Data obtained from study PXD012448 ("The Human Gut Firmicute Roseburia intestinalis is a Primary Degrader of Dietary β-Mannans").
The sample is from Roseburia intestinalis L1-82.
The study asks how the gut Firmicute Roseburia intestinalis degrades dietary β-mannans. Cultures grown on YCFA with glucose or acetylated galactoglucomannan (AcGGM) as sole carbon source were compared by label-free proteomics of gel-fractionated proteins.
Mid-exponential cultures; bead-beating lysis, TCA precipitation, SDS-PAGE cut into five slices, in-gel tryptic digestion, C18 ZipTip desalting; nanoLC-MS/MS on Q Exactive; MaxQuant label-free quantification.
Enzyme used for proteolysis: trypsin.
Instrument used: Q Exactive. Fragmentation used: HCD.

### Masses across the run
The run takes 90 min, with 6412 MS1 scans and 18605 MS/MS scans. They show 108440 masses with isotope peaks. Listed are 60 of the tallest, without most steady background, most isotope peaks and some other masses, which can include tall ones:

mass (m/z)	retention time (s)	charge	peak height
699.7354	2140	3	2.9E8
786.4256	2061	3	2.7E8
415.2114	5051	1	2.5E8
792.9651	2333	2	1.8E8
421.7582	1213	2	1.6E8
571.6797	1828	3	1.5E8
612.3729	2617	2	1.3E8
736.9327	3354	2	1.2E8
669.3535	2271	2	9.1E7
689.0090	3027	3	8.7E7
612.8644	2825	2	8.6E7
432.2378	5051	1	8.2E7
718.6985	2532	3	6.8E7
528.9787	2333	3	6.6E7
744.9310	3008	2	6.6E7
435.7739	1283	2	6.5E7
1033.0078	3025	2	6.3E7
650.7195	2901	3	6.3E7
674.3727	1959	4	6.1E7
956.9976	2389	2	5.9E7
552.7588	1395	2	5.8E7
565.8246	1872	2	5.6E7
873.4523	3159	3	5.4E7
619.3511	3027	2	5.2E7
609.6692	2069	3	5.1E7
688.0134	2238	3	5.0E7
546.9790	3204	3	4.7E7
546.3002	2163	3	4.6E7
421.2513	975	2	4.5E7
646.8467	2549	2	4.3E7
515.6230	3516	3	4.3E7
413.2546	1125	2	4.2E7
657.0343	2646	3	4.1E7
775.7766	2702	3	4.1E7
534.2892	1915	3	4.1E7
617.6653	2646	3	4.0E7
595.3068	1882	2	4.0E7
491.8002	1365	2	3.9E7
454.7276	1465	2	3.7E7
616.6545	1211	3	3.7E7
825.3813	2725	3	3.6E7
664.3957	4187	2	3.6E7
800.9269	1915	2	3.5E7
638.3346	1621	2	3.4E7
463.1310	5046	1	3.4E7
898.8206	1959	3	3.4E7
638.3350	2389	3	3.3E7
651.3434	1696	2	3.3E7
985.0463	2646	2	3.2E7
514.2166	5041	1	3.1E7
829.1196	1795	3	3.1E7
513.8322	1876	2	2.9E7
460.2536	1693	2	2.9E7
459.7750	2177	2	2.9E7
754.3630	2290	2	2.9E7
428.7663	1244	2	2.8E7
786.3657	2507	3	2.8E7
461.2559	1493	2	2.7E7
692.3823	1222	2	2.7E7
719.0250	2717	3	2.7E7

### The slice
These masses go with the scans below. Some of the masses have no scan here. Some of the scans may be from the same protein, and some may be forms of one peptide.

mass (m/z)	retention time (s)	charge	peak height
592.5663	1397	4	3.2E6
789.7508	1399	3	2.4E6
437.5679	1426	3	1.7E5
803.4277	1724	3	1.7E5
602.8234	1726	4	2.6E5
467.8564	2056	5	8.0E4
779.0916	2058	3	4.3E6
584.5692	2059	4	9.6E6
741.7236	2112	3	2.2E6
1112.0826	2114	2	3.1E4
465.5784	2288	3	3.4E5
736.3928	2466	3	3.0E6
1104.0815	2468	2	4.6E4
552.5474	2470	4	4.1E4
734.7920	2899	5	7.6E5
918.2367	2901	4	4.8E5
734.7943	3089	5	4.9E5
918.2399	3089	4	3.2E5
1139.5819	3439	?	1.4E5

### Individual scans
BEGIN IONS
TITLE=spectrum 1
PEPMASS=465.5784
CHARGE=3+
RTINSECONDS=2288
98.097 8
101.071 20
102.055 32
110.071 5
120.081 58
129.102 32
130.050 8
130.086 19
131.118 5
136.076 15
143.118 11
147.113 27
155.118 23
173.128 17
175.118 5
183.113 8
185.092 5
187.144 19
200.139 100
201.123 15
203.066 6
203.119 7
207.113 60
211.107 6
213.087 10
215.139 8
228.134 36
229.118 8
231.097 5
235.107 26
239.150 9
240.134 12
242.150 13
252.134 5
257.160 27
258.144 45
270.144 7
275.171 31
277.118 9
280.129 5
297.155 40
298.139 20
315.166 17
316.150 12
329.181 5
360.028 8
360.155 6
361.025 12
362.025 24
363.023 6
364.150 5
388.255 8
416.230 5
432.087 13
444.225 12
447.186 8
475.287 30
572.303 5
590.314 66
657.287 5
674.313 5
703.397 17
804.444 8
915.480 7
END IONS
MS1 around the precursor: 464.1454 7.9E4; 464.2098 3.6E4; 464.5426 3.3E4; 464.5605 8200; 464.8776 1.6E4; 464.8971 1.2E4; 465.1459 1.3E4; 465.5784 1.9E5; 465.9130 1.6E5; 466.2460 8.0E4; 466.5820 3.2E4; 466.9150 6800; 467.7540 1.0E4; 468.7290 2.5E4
Fragment assignments:
- 147.11: y1 +K
- 275.17: y2 +Q
- 388.26: y3 +I
- 475.29: y4 +S
- 590.31: y5 +D
- 703.40: y6 +L
- 804.44: y7 +T
- 228.13: b2 +(+57.02)-GL
- 315.17: b3 +S
- 129.10: y1-H2O
- 130.09: y1-NH3
- 257.16: y2-H2O
- 258.14: y2-NH3
- 572.30: y5-H2O
- 915.48: y8-H2O
- 297.16: b3-H2O
- 444.23: b4-H2O
- 674.31: b6-H2O
- 200.14: a2
- 173.13: internal-LS-CO
- 183.11: internal-LS-H2O
- 187.14: internal-TL-CO
- 201.12: internal-LS
- 203.07: internal-DS
- 207.11: internal-SF-CO
- 213.09: internal-ET-H2O
- 215.14: internal-TL
- 229.12: internal-LD
- 231.10: internal-ET
- 235.11: internal-SF
- 242.15: internal-IQ
- 277.12: internal-FE
- 298.14: internal-LDS-H2O
- 316.15: internal-LDS
- 329.18: internal-SIQ
- 364.15: internal-SFE
- 101.07: Imm-Q
- 102.06: Imm-E
- 120.08: Imm-F
Putative peptide: (+57.02)-GLSFETLDSIQK 75% / something else 25%
Protein: Fructose-1,6-bisphosphate aldolase, class II (fba, C7G5D8), if the peptide is right

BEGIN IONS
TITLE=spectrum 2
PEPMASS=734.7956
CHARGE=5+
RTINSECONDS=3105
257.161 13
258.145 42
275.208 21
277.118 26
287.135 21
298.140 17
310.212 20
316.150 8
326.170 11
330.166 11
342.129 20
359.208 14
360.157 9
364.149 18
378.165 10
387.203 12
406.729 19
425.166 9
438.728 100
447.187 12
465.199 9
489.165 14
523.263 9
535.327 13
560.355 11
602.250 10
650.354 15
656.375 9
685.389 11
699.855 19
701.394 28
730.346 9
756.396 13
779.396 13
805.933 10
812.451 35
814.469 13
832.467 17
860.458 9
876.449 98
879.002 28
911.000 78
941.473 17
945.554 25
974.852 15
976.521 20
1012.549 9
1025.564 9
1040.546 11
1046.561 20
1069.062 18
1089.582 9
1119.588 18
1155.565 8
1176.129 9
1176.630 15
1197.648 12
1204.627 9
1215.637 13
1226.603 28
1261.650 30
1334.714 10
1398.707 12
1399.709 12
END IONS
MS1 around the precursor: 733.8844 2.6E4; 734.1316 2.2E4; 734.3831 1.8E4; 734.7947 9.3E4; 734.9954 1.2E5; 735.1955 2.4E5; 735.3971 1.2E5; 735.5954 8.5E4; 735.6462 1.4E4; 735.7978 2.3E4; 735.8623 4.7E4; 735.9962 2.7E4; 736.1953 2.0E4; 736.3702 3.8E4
Fragment assignments:
- 275.21: y2 +KK
- 535.33: y4 +M(+15.99)I
- 650.35: y5 +D
- 779.40: y6 +E
- 876.45: y7 +P
- 438.73: y7++
- 1046.56: y9 +GI
- 1204.63: y11 +GT
- 1261.65: y12 +G
- 1398.71: y13 +H
- 699.86: y13++
- 756.40: y14++ +L
- 805.93: y15++ +V
- 911.00: y17++ +PL
- 976.52: y18++ +M
- 1040.55: y19++ +Q
- 1069.06: y20++ +G
- 1119.59: y21++ +T
- 1176.13: y22++ +L
- 974.85: y27+++
- 1012.55: y28+++ +L
- 258.15: b3 +GLS
- 812.45: y7-CH4SO
- 406.73: y7-CH4SO++
- 1197.65: y12-CH4SO
- 1334.71: y13-CH4SO
- 879.00: y17-CH4SO++
- 387.20: b4-H2O
- 257.16: internal-QK
- 277.12: internal-FE
- 287.14: internal-TGQ
- 298.14: internal-LDS-H2O
- 310.21: internal-PLV
- 316.15: internal-LDS
- 330.17: internal-TLD
- 342.13: internal-PED
- 360.16: internal-FET-H2O
- 364.15: internal-SFE
- 378.17: internal-FET
- 465.20: internal-SFET
- 489.17: internal-PEDM(+15.99)
- 560.36: internal-PLVLH
- 602.25: internal-PEDM(+15.99)I
- 730.35: internal-PEDM(+15.99)IK
- 1176.63: y22++ 13C
- 1399.71: y13 13C
Putative peptide: GLSFETLDSIQKLTGQMPLVLHGGTGIPEDM(+15.99)IKK 99%
Protein: Fructose-1,6-bisphosphate aldolase, class II (fba, C7G5D8)

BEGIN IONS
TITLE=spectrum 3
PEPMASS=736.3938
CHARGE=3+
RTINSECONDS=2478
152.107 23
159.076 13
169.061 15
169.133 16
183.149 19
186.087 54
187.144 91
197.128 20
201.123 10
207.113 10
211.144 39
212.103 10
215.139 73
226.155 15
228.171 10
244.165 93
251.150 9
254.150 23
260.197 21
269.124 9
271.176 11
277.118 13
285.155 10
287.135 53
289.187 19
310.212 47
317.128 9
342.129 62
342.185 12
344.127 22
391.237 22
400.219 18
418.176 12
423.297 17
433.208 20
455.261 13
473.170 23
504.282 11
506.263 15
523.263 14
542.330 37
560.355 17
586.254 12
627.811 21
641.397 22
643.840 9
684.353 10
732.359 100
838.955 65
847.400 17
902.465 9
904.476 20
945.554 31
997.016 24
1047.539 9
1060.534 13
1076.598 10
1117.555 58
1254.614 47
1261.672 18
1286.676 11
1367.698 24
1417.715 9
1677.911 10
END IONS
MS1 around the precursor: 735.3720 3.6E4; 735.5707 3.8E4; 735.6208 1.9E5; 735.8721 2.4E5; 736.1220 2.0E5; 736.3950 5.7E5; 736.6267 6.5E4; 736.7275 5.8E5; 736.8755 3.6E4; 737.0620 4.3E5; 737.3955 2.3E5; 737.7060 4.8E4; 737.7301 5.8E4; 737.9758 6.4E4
Fragment assignments:
- 260.20: y2 +IK
- 391.24: y3 +M
- 506.26: y4 +D
- 732.36: y6 +PE
- 902.47: y8 +GI
- 1060.53: y10 +GT
- 1117.56: y11 +G
- 1254.61: y12 +H
- 627.81: y12++
- 1367.70: y13 +L
- 684.35: y13++
- 838.96: y16++ +PLV
- 904.48: y17++ +M
- 997.02: y19++ +GQ
- 1047.54: y20++ +T
- 215.14: b2 +LT
- 400.22: b4 +GQ
- 197.13: b2-H2O
- 254.15: b3-H2O
- 187.14: a2
- 244.17: a3
- 159.08: internal-TG
- 183.15: internal-PL-CO
- 186.09: internal-GQ
- 211.14: internal-PL
- 251.15: internal-LH
- 269.12: internal-TGQ-H2O
- 287.14: internal-TGQ
- 310.21: internal-PLV
- 317.13: internal-GQM
- 342.13: internal-PED
- 342.19: internal-MPL
- 418.18: internal-TGQM
- 423.30: internal-PLVL
- 473.17: internal-PEDM
- 560.36: internal-PLVLH
- 586.25: internal-PEDMI
Putative peptide: LTGQMPLVLHGGTGIPEDMIK 99%
Protein: Fructose-1,6-bisphosphate aldolase, class II (fba, C7G5D8)
Another precursor seems to contribute: VKFEPMDPNGEETFKFESSVVGGAIPK/4 at m/z 735.62, with b2 228.17, b4 504.28, y6 542.33, y7 641.40, b7 847.40

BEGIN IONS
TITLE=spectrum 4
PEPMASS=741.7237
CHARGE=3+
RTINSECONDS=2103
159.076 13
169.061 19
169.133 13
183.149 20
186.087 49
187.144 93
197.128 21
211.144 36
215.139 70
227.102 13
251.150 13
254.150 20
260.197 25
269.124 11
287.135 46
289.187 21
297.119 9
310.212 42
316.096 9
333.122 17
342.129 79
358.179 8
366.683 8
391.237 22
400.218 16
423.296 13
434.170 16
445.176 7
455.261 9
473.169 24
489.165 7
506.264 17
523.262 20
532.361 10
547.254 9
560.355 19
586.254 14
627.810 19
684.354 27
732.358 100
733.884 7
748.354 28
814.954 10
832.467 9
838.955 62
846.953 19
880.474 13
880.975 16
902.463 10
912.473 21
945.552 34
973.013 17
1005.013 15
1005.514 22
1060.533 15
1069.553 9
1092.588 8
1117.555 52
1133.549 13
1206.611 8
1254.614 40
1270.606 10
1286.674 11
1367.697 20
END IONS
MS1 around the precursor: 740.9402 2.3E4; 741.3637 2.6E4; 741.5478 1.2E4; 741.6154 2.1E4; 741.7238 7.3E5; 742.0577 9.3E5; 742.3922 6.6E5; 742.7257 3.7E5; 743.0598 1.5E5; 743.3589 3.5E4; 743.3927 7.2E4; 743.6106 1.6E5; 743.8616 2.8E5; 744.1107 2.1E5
Against scan 3, the neutral mass is about 15.99 Da heavier. The peaks in common include scan 3's y8, y10, y11, y12, y12++, y13, y13++ and y16++. Shifted by that mass, divided by the ion's charge: scan 3's y17++ to 912.47, y19++ to 1005.01.
Fragment assignments:
- 260.20: y2 +IK
- 391.24: y3 +M
- 506.26: y4 +D
- 732.36: y6 +PE
- 366.68: y6++
- 902.46: y8 +GI
- 1060.53: y10 +GT
- 1117.56: y11 +G
- 1254.61: y12 +H
- 627.81: y12++
- 1367.70: y13 +L
- 684.35: y13++
- 733.88: y14++ +V
- 838.96: y16++ +PL
- 912.47: y17++ +M(+15.99)
- 1005.01: y19++ +GQ
- 215.14: b2 +LT
- 400.22: b4 +GQ
- 547.25: b5 +M(+15.99)
- 880.47: y17-CH4SO++
- 973.01: y19-CH4SO++
- 197.13: b2-H2O
- 254.15: b3-H2O
- 187.14: a2
- 159.08: internal-TG
- 183.15: internal-PL-CO
- 186.09: internal-GQ
- 211.14: internal-PL
- 227.10: internal-PE
- 251.15: internal-LH
- 269.12: internal-TGQ-H2O
- 287.14: internal-TGQ
- 310.21: internal-PLV
- 333.12: internal-GQM(+15.99)
- 342.13: internal-PED
- 358.18: internal-M(+15.99)PL
- 423.30: internal-PLVL
- 434.17: internal-TGQM(+15.99)
- 473.17: internal-PEDM
- 560.36: internal-PLVLH
- 586.25: internal-PEDMI
- 880.98: y17-CH4SO++ 13C
- 1005.51: y19++ 13C
Putative peptide: LTGQM(+15.99)PLVLHGGTGIPEDMIK 99%
Protein: Fructose-1,6-bisphosphate aldolase, class II (fba, C7G5D8)

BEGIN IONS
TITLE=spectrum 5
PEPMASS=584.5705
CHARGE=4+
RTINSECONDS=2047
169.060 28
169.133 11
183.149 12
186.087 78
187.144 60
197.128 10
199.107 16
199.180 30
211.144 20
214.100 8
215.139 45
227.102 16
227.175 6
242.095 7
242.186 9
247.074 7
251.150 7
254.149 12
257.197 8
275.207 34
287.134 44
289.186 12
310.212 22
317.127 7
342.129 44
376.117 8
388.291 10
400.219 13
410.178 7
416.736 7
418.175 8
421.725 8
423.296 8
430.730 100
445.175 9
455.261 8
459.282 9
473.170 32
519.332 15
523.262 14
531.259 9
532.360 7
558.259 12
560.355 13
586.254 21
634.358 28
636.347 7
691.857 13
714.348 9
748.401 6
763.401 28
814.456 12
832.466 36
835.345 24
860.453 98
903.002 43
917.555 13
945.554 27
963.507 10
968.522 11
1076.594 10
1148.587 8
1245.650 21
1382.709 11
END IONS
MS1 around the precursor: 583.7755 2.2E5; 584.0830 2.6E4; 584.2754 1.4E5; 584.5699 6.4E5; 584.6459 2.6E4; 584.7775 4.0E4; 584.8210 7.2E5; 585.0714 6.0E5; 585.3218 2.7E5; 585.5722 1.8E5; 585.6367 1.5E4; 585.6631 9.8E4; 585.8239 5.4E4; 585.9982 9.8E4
Relative to scan 3, this peptide measures about 128.09 Da heavier. The peaks in common include scan 3's b2 and b4. Moved by the same mass: scan 3's y2 to 388.29 (y3 here), y3 to 519.33 (y4 here), y4 to 634.36 (y5 here), y6 to 860.45 (y7 here), y11 to 1245.65 (y12 here).
Fragment assignments:
- 275.21: y2 +KK
- 388.29: y3 +I
- 519.33: y4 +M
- 634.36: y5 +D
- 763.40: y6 +E
- 860.45: y7 +P
- 430.73: y7++
- 1245.65: y12
- 1382.71: y13 +H
- 691.86: y13++
- 748.40: y14++ +L
- 903.00: y17++ +PLV
- 968.52: y18++ +M
- 215.14: b2 +LT
- 400.22: b4 +GQ
- 531.26: b5 +M
- 257.20: y2-H2O
- 421.73: y7-H2O++
- 197.13: b2-H2O
- 254.15: b3-H2O
- 187.14: a2
- 183.15: internal-PL-CO
- 186.09: internal-GQ
- 199.11: internal-PE-CO
- 211.14: internal-PL
- 227.10: internal-PE
- 242.19: internal-IK
- 247.07: internal-DM
- 251.15: internal-LH
- 287.13: internal-TGQ
- 310.21: internal-PLV
- 317.13: internal-GQM
- 342.13: internal-PED
- 376.12: internal-EDM
- 418.18: internal-TGQM
- 423.30: internal-PLVL
- 473.17: internal-PEDM
- 560.36: internal-PLVLH
- 586.25: internal-PEDMI
- 714.35: internal-PEDMIK
Putative peptide: LTGQMPLVLHGGTGIPEDMIKK 99%
Protein: Fructose-1,6-bisphosphate aldolase, class II (fba, C7G5D8)

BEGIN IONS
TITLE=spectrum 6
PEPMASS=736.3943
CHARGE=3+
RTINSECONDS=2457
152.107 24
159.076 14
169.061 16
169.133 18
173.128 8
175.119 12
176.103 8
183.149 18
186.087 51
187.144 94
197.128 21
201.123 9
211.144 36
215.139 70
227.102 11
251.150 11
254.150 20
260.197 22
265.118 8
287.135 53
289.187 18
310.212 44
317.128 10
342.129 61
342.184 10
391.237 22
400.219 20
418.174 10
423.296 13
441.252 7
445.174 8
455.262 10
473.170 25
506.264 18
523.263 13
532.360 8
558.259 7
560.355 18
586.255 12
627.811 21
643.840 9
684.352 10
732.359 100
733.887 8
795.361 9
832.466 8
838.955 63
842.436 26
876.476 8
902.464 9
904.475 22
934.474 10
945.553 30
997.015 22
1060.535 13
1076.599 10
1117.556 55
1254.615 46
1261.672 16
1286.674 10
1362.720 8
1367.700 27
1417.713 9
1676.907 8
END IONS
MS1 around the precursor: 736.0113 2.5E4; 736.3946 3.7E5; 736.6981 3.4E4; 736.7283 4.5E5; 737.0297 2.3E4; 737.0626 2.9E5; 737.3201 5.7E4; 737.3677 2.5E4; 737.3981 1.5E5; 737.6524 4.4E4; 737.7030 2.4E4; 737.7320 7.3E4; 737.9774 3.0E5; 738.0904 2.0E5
The same precursor as scan 3 and at about the same time. Recurring here: scan 3's y11, y12, y12++, y13, y13++, y16++, y17++ and y19++.
Fragment assignments:
- 260.20: y2 +IK
- 391.24: y3 +M
- 506.26: y4 +D
- 732.36: y6 +PE
- 902.46: y8 +GI
- 1060.54: y10 +GT
- 1117.56: y11 +G
- 1254.62: y12 +H
- 627.81: y12++
- 1367.70: y13 +L
- 684.35: y13++
- 733.89: y14++ +V
- 1676.91: y16 +PL
- 838.96: y16++
- 904.48: y17++ +M
- 997.02: y19++ +GQ
- 215.14: b2 +LT
- 400.22: b4 +GQ
- 1362.72: b14
- 197.13: b2-H2O
- 254.15: b3-H2O
- 187.14: a2
- 159.08: internal-TG
- 183.15: internal-PL-CO
- 186.09: internal-GQ
- 211.14: internal-PL
- 227.10: internal-PE
- 251.15: internal-LH
- 287.14: internal-TGQ
- 310.21: internal-PLV
- 317.13: internal-GQM
- 342.13: internal-PED
- 342.18: internal-MPL
- 418.17: internal-TGQM
- 423.30: internal-PLVL
- 441.25: internal-MPLV
- 473.17: internal-PEDM
- 560.36: internal-PLVLH
- 586.26: internal-PEDMI
Putative peptide: LTGQMPLVLHGGTGIPEDMIK 99%
Protein: Fructose-1,6-bisphosphate aldolase, class II (fba, C7G5D8)

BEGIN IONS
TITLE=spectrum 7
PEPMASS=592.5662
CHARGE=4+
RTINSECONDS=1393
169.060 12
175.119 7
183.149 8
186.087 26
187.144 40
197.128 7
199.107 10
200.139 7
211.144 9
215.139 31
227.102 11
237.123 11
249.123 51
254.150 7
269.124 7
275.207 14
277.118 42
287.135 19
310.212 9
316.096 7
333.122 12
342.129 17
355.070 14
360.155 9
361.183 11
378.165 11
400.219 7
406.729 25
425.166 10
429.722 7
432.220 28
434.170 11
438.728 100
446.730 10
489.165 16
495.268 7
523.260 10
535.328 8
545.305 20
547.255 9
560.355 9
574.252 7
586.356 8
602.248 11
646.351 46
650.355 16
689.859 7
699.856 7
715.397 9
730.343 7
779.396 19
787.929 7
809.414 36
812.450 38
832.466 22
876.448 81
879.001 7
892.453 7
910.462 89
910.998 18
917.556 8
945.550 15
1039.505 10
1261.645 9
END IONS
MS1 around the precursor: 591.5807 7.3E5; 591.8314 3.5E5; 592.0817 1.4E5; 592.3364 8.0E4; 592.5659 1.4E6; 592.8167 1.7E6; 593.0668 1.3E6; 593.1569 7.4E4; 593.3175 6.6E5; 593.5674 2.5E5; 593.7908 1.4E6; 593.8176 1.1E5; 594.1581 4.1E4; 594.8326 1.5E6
Compared with scan 5, this peptide measures about 31.98 Da heavier. The peaks in common include that scan's b2, b4 and y2.
Fragment assignments:
- 275.21: y2 +KK
- 535.33: y4 +M(+15.99)I
- 650.36: y5 +D
- 779.40: y6 +E
- 876.45: y7 +P
- 438.73: y7++
- 495.27: y8++ +I
- 1261.65: y12
- 699.86: y13++ +H
- 911.00: y17++
- 215.14: b2 +LT
- 400.22: b4 +GQ
- 547.26: b5 +M(+15.99)
- 689.86: b14++
- 586.36: y5-CH4SO
- 715.40: y6-CH4SO
- 812.45: y7-CH4SO
- 406.73: y7-CH4SO++
- 429.72: y7-H2O++
- 879.00: y17-CH4SO++
- 197.13: b2-H2O
- 254.15: b3-H2O
- 187.14: a2
- 269.12: internal-TGQ-H2O
- 287.14: internal-TGQ
- 310.21: internal-PLV
- 333.12: internal-GQM(+15.99)
- 342.13: internal-PED
- 434.17: internal-TGQM(+15.99)
- 489.17: internal-PEDM(+15.99)
- 560.36: internal-PLVLH
- 602.25: internal-PEDM(+15.99)I
- 730.34: internal-PEDM(+15.99)IK
Putative peptide: LTGQM(+15.99)PLVLHGGTGIPEDM(+15.99)IKK 99%
Protein: Fructose-1,6-bisphosphate aldolase, class II (fba, C7G5D8)

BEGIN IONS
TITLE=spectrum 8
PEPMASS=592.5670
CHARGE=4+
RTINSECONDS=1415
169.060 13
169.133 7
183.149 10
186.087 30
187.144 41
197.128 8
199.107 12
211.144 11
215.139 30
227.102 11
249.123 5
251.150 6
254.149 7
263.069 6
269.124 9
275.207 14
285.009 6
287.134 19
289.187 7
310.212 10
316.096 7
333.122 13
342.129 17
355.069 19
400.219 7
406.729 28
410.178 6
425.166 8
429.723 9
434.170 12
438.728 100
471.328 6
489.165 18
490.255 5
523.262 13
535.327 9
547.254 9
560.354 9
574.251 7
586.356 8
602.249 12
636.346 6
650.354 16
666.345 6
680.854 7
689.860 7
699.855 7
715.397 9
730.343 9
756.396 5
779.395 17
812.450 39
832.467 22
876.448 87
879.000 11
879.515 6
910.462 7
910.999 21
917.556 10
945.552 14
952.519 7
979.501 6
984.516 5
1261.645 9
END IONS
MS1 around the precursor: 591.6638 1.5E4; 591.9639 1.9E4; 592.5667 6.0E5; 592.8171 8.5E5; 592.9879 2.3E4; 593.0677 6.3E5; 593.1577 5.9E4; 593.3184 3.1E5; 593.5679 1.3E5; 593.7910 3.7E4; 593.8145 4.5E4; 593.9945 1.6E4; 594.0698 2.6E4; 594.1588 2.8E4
Same precursor as scan 7 and at about the same time. Shared peaks include that scan's y4, y5, y6, y7, y7++, y12, y13++ and y17++.
Fragment assignments:
- 275.21: y2 +KK
- 535.33: y4 +M(+15.99)I
- 650.35: y5 +D
- 779.40: y6 +E
- 876.45: y7 +P
- 438.73: y7++
- 1261.65: y12
- 699.86: y13++ +H
- 756.40: y14++ +L
- 911.00: y17++ +PLV
- 984.52: y18++ +M(+15.99)
- 215.14: b2 +LT
- 400.22: b4 +GQ
- 547.25: b5 +M(+15.99)
- 689.86: b14++
- 471.33: y4-CH4SO
- 586.36: y5-CH4SO
- 715.40: y6-CH4SO
- 812.45: y7-CH4SO
- 406.73: y7-CH4SO++
- 429.72: y7-H2O++
- 879.00: y17-CH4SO++
- 197.13: b2-H2O
- 254.15: b3-H2O
- 952.52: b9-NH3
- 680.85: b14-H2O++
- 187.14: a2
- 183.15: internal-PL-CO
- 186.09: internal-GQ
- 199.11: internal-PE-CO
- 211.14: internal-PL
- 227.10: internal-PE
- 251.15: internal-LH
- 263.07: internal-DM(+15.99)
- 269.12: internal-TGQ-H2O
- 287.13: internal-TGQ
- 310.21: internal-PLV
- 333.12: internal-GQM(+15.99)
- 342.13: internal-PED
- 434.17: internal-TGQM(+15.99)
- 489.17: internal-PEDM(+15.99)
- 560.35: internal-PLVLH
- 602.25: internal-PEDM(+15.99)I
- 730.34: internal-PEDM(+15.99)IK
Putative peptide: LTGQM(+15.99)PLVLHGGTGIPEDM(+15.99)IKK 99%
Protein: Fructose-1,6-bisphosphate aldolase, class II (fba, C7G5D8)

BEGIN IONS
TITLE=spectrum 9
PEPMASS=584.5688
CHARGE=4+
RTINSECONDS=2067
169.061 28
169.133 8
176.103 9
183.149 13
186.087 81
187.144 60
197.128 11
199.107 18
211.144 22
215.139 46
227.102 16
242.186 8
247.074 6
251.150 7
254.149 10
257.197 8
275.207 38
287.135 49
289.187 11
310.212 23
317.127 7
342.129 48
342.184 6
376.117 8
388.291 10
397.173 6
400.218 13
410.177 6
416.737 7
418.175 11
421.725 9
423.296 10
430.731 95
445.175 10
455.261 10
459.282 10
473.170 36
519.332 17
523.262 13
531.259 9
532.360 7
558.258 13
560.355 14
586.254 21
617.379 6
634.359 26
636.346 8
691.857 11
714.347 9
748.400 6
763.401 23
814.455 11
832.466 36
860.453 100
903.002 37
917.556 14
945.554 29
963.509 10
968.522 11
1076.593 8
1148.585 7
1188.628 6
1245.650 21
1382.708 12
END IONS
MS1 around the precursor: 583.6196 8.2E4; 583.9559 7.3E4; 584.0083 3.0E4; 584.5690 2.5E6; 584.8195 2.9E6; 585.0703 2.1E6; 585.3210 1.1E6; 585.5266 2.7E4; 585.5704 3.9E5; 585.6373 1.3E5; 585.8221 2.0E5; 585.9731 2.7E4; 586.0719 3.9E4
Same precursor as scan 5 and at about the same time. Shared peaks include that scan's y7, y7++, y12, y13, y13++, y14++, y17++ and y18++.
Fragment assignments:
- 275.21: y2 +KK
- 388.29: y3 +I
- 519.33: y4 +M
- 634.36: y5 +D
- 763.40: y6 +E
- 860.45: y7 +P
- 430.73: y7++
- 1188.63: y11
- 1245.65: y12 +G
- 1382.71: y13 +H
- 691.86: y13++
- 748.40: y14++ +L
- 903.00: y17++ +PLV
- 968.52: y18++ +M
- 215.14: b2 +LT
- 400.22: b4 +GQ
- 531.26: b5 +M
- 257.20: y2-H2O
- 421.73: y7-H2O++
- 197.13: b2-H2O
- 254.15: b3-H2O
- 187.14: a2
- 183.15: internal-PL-CO
- 186.09: internal-GQ
- 199.11: internal-PE-CO
- 211.14: internal-PL
- 227.10: internal-PE
- 242.19: internal-IK
- 247.07: internal-DM
- 251.15: internal-LH
- 287.14: internal-TGQ
- 310.21: internal-PLV
- 317.13: internal-GQM
- 342.13: internal-PED
- 342.18: internal-MPL
- 376.12: internal-EDM
- 418.18: internal-TGQM
- 423.30: internal-PLVL
- 473.17: internal-PEDM
- 560.36: internal-PLVLH
- 586.25: internal-PEDMI
- 617.38: internal-PLVLHG
- 714.35: internal-PEDMIK
Putative peptide: LTGQMPLVLHGGTGIPEDMIKK 99%
Protein: Fructose-1,6-bisphosphate aldolase, class II (fba, C7G5D8)

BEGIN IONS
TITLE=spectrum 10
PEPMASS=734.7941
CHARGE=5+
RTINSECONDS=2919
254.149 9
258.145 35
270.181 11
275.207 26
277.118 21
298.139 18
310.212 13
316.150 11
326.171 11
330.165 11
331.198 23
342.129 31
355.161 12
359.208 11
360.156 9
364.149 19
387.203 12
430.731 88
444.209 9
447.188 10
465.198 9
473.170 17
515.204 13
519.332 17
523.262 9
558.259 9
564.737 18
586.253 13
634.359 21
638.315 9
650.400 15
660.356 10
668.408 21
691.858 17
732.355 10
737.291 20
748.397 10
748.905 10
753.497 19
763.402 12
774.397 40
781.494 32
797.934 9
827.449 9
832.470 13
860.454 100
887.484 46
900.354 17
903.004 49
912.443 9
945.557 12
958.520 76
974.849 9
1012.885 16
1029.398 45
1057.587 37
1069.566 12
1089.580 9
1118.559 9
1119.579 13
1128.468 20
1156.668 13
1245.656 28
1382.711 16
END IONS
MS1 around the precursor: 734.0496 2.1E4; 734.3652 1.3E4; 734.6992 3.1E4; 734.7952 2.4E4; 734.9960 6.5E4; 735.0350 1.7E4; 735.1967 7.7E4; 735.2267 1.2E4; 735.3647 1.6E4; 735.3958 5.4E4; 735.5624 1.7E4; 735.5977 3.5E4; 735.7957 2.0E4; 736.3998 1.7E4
The same precursor as scan 2, but 3 min earlier. A modification may sit on another residue here, which would move the fragments between the two sites. Recurring here: scan 2's b3, y2, y21++ and y27+++.
Fragment assignments:
- 275.21: y2 +KK
- 519.33: y4 +MI
- 634.36: y5 +D
- 763.40: y6 +E
- 860.45: y7 +P
- 430.73: y7++
- 1245.66: y12
- 1382.71: y13 +H
- 691.86: y13++
- 797.93: y15++ +VL
- 903.00: y17++ +PL
- 1119.58: y21++
- 974.85: y27+++
- 258.15: b3 +GLS
- 387.20: b4-H2O
- 298.14: internal-LDS-H2O
- 310.21: internal-PLV
- 316.15: internal-LDS
- 330.17: internal-TLD
- 342.13: internal-PED
- 360.16: internal-DMI
- 364.15: internal-SFE
- 444.21: internal-DSIQ
- 465.20: internal-SFET
- 473.17: internal-PEDM
- 586.25: internal-PEDMI
Putative peptide: GLSFETLDSIQKLTGQM(+15.99)PLVLHGGTGIPEDMIKK 90%
Protein: Fructose-1,6-bisphosphate aldolase, class II (fba, C7G5D8)

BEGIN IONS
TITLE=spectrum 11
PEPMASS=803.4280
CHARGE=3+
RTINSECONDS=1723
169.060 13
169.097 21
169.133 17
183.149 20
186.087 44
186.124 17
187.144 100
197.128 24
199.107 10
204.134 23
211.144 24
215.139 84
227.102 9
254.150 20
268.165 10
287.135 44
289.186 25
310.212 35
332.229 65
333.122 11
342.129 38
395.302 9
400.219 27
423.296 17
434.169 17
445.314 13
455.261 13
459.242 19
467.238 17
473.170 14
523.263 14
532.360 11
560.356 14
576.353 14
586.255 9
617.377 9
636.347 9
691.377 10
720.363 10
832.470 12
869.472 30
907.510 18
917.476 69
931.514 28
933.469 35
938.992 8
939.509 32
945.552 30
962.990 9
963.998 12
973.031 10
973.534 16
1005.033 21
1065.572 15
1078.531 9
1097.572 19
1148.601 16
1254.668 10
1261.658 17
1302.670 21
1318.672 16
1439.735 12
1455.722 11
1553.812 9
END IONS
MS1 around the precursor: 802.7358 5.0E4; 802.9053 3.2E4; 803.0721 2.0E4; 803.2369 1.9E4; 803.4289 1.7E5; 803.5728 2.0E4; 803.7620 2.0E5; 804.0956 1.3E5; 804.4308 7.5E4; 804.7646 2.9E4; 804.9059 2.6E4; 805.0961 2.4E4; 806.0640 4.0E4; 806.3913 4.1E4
Fragment assignments:
- 204.13: y1 +K(+57.02)
- 332.23: y2 +K
- 445.31: y3 +I
- 576.35: y4 +M
- 691.38: y5 +D
- 917.48: y7 +PE
- 459.24: y7++
- 1302.67: y12
- 1439.74: y13 +H
- 720.36: y13++
- 931.51: y17++
- 1005.03: y18++ +M(+15.99)
- 1097.57: y20++ +GQ
- 215.14: b2 +LT
- 400.22: b4 +GQ
- 186.12: y1-H2O
- 973.03: y18-CH4SO++
- 1065.57: y20-CH4SO++
- 197.13: b2-H2O
- 254.15: b3-H2O
- 187.14: a2
- 183.15: internal-PL-CO
- 186.09: internal-GQ
- 199.11: internal-PE-CO
- 211.14: internal-PL
- 227.10: internal-PE
- 268.17: internal-GIP
- 287.14: internal-TGQ
- 310.21: internal-PLV
- 333.12: internal-GQM(+15.99)
- 342.13: internal-PED
- 423.30: internal-PLVL
- 434.17: internal-TGQM(+15.99)
- 473.17: internal-PEDM
- 560.36: internal-PLVLH
- 586.26: internal-PEDMI
- 617.38: internal-PLVLHG
- 973.53: y18-CH4SO++ 13C
Putative peptide: LTGQM(+15.99)PLVLHGGTGIPEDMIKK(+57.02) 40% / something else 60%
Protein: Fructose-1,6-bisphosphate aldolase, class II (fba, C7G5D8), if the peptide is right

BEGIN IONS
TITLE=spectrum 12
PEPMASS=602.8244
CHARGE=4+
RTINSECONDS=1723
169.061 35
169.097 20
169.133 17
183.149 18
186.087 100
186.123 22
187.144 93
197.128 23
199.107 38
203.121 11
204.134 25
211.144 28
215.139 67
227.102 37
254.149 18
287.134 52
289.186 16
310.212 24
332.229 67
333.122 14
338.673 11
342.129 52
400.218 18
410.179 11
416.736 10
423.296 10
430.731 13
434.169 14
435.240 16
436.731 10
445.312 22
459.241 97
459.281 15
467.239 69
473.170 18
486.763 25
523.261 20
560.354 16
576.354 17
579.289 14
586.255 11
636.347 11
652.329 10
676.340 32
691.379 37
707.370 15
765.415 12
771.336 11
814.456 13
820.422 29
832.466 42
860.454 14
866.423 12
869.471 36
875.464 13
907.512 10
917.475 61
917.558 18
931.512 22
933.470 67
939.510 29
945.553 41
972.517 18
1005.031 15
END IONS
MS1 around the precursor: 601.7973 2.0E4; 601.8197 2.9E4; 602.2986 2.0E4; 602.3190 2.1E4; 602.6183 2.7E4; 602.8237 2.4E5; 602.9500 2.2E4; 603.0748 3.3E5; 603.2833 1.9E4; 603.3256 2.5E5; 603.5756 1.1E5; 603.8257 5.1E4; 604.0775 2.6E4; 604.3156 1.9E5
Fragment assignments:
- 332.23: y2 +K(+57.02)K
- 445.31: y3 +I
- 576.35: y4 +M
- 691.38: y5 +D
- 820.42: y6 +E
- 917.48: y7 +P
- 459.24: y7++
- 931.51: y17++
- 1005.03: y18++ +M(+15.99)
- 215.14: b2 +LT
- 400.22: b4 +GQ
- 197.13: b2-H2O
- 254.15: b3-H2O
- 187.14: a2
- 287.13: internal-TGQ
- 310.21: internal-PLV
- 333.12: internal-GQM(+15.99)
- 342.13: internal-PED
- 423.30: internal-PLVL
- 434.17: internal-TGQM(+15.99)
- 473.17: internal-PEDM
- 560.35: internal-PLVLH
- 586.26: internal-PEDMI
Putative peptide: LTGQM(+15.99)PLVLHGGTGIPEDMIK(+57.02)K 40% / something else 60%
Protein: Fructose-1,6-bisphosphate aldolase, class II (fba, C7G5D8), if the peptide is right

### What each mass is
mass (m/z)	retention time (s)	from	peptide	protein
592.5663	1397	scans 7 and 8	LTGQM(+15.99)PLVLHGGTGIPEDM(+15.99)IKK	fba
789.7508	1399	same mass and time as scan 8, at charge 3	LTGQM(+15.99)PLVLHGGTGIPEDM(+15.99)IKK	fba
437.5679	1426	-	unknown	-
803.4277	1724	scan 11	LTGQM(+15.99)PLVLHGGTGIPEDMIKK(+57.02) (only a guess)	fba, if the peptide is right
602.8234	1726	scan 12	LTGQM(+15.99)PLVLHGGTGIPEDMIK(+57.02)K (only a guess)	fba, if the peptide is right
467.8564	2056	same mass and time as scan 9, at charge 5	LTGQMPLVLHGGTGIPEDMIKK	fba
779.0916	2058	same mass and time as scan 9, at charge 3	LTGQMPLVLHGGTGIPEDMIKK	fba
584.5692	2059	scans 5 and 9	LTGQMPLVLHGGTGIPEDMIKK	fba
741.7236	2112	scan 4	LTGQM(+15.99)PLVLHGGTGIPEDMIK	fba
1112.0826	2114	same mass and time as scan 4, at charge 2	LTGQM(+15.99)PLVLHGGTGIPEDMIK	fba
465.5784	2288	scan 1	(+57.02)-GLSFETLDSIQK (uncertain)	fba, if the peptide is right
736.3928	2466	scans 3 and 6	LTGQMPLVLHGGTGIPEDMIK	fba
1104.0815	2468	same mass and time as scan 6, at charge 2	LTGQMPLVLHGGTGIPEDMIK	fba
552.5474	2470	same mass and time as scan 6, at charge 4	LTGQMPLVLHGGTGIPEDMIK	fba
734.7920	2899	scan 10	GLSFETLDSIQKLTGQM(+15.99)PLVLHGGTGIPEDMIKK	fba
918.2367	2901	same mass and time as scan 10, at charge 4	GLSFETLDSIQKLTGQM(+15.99)PLVLHGGTGIPEDMIKK	fba
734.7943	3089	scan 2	GLSFETLDSIQKLTGQMPLVLHGGTGIPEDM(+15.99)IKK	fba
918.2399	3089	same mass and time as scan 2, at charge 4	GLSFETLDSIQKLTGQMPLVLHGGTGIPEDM(+15.99)IKK	fba
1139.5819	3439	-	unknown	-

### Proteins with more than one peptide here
- Scans 2, 3, 4, 5, 6, 7, 8, 9 and 10: 3 peptides of Fructose-1,6-bisphosphate aldolase, class II (fba, C7G5D8). These scans cover residues 186-219 of its 288 residues. Scans 1, 11 and 12 may belong here too.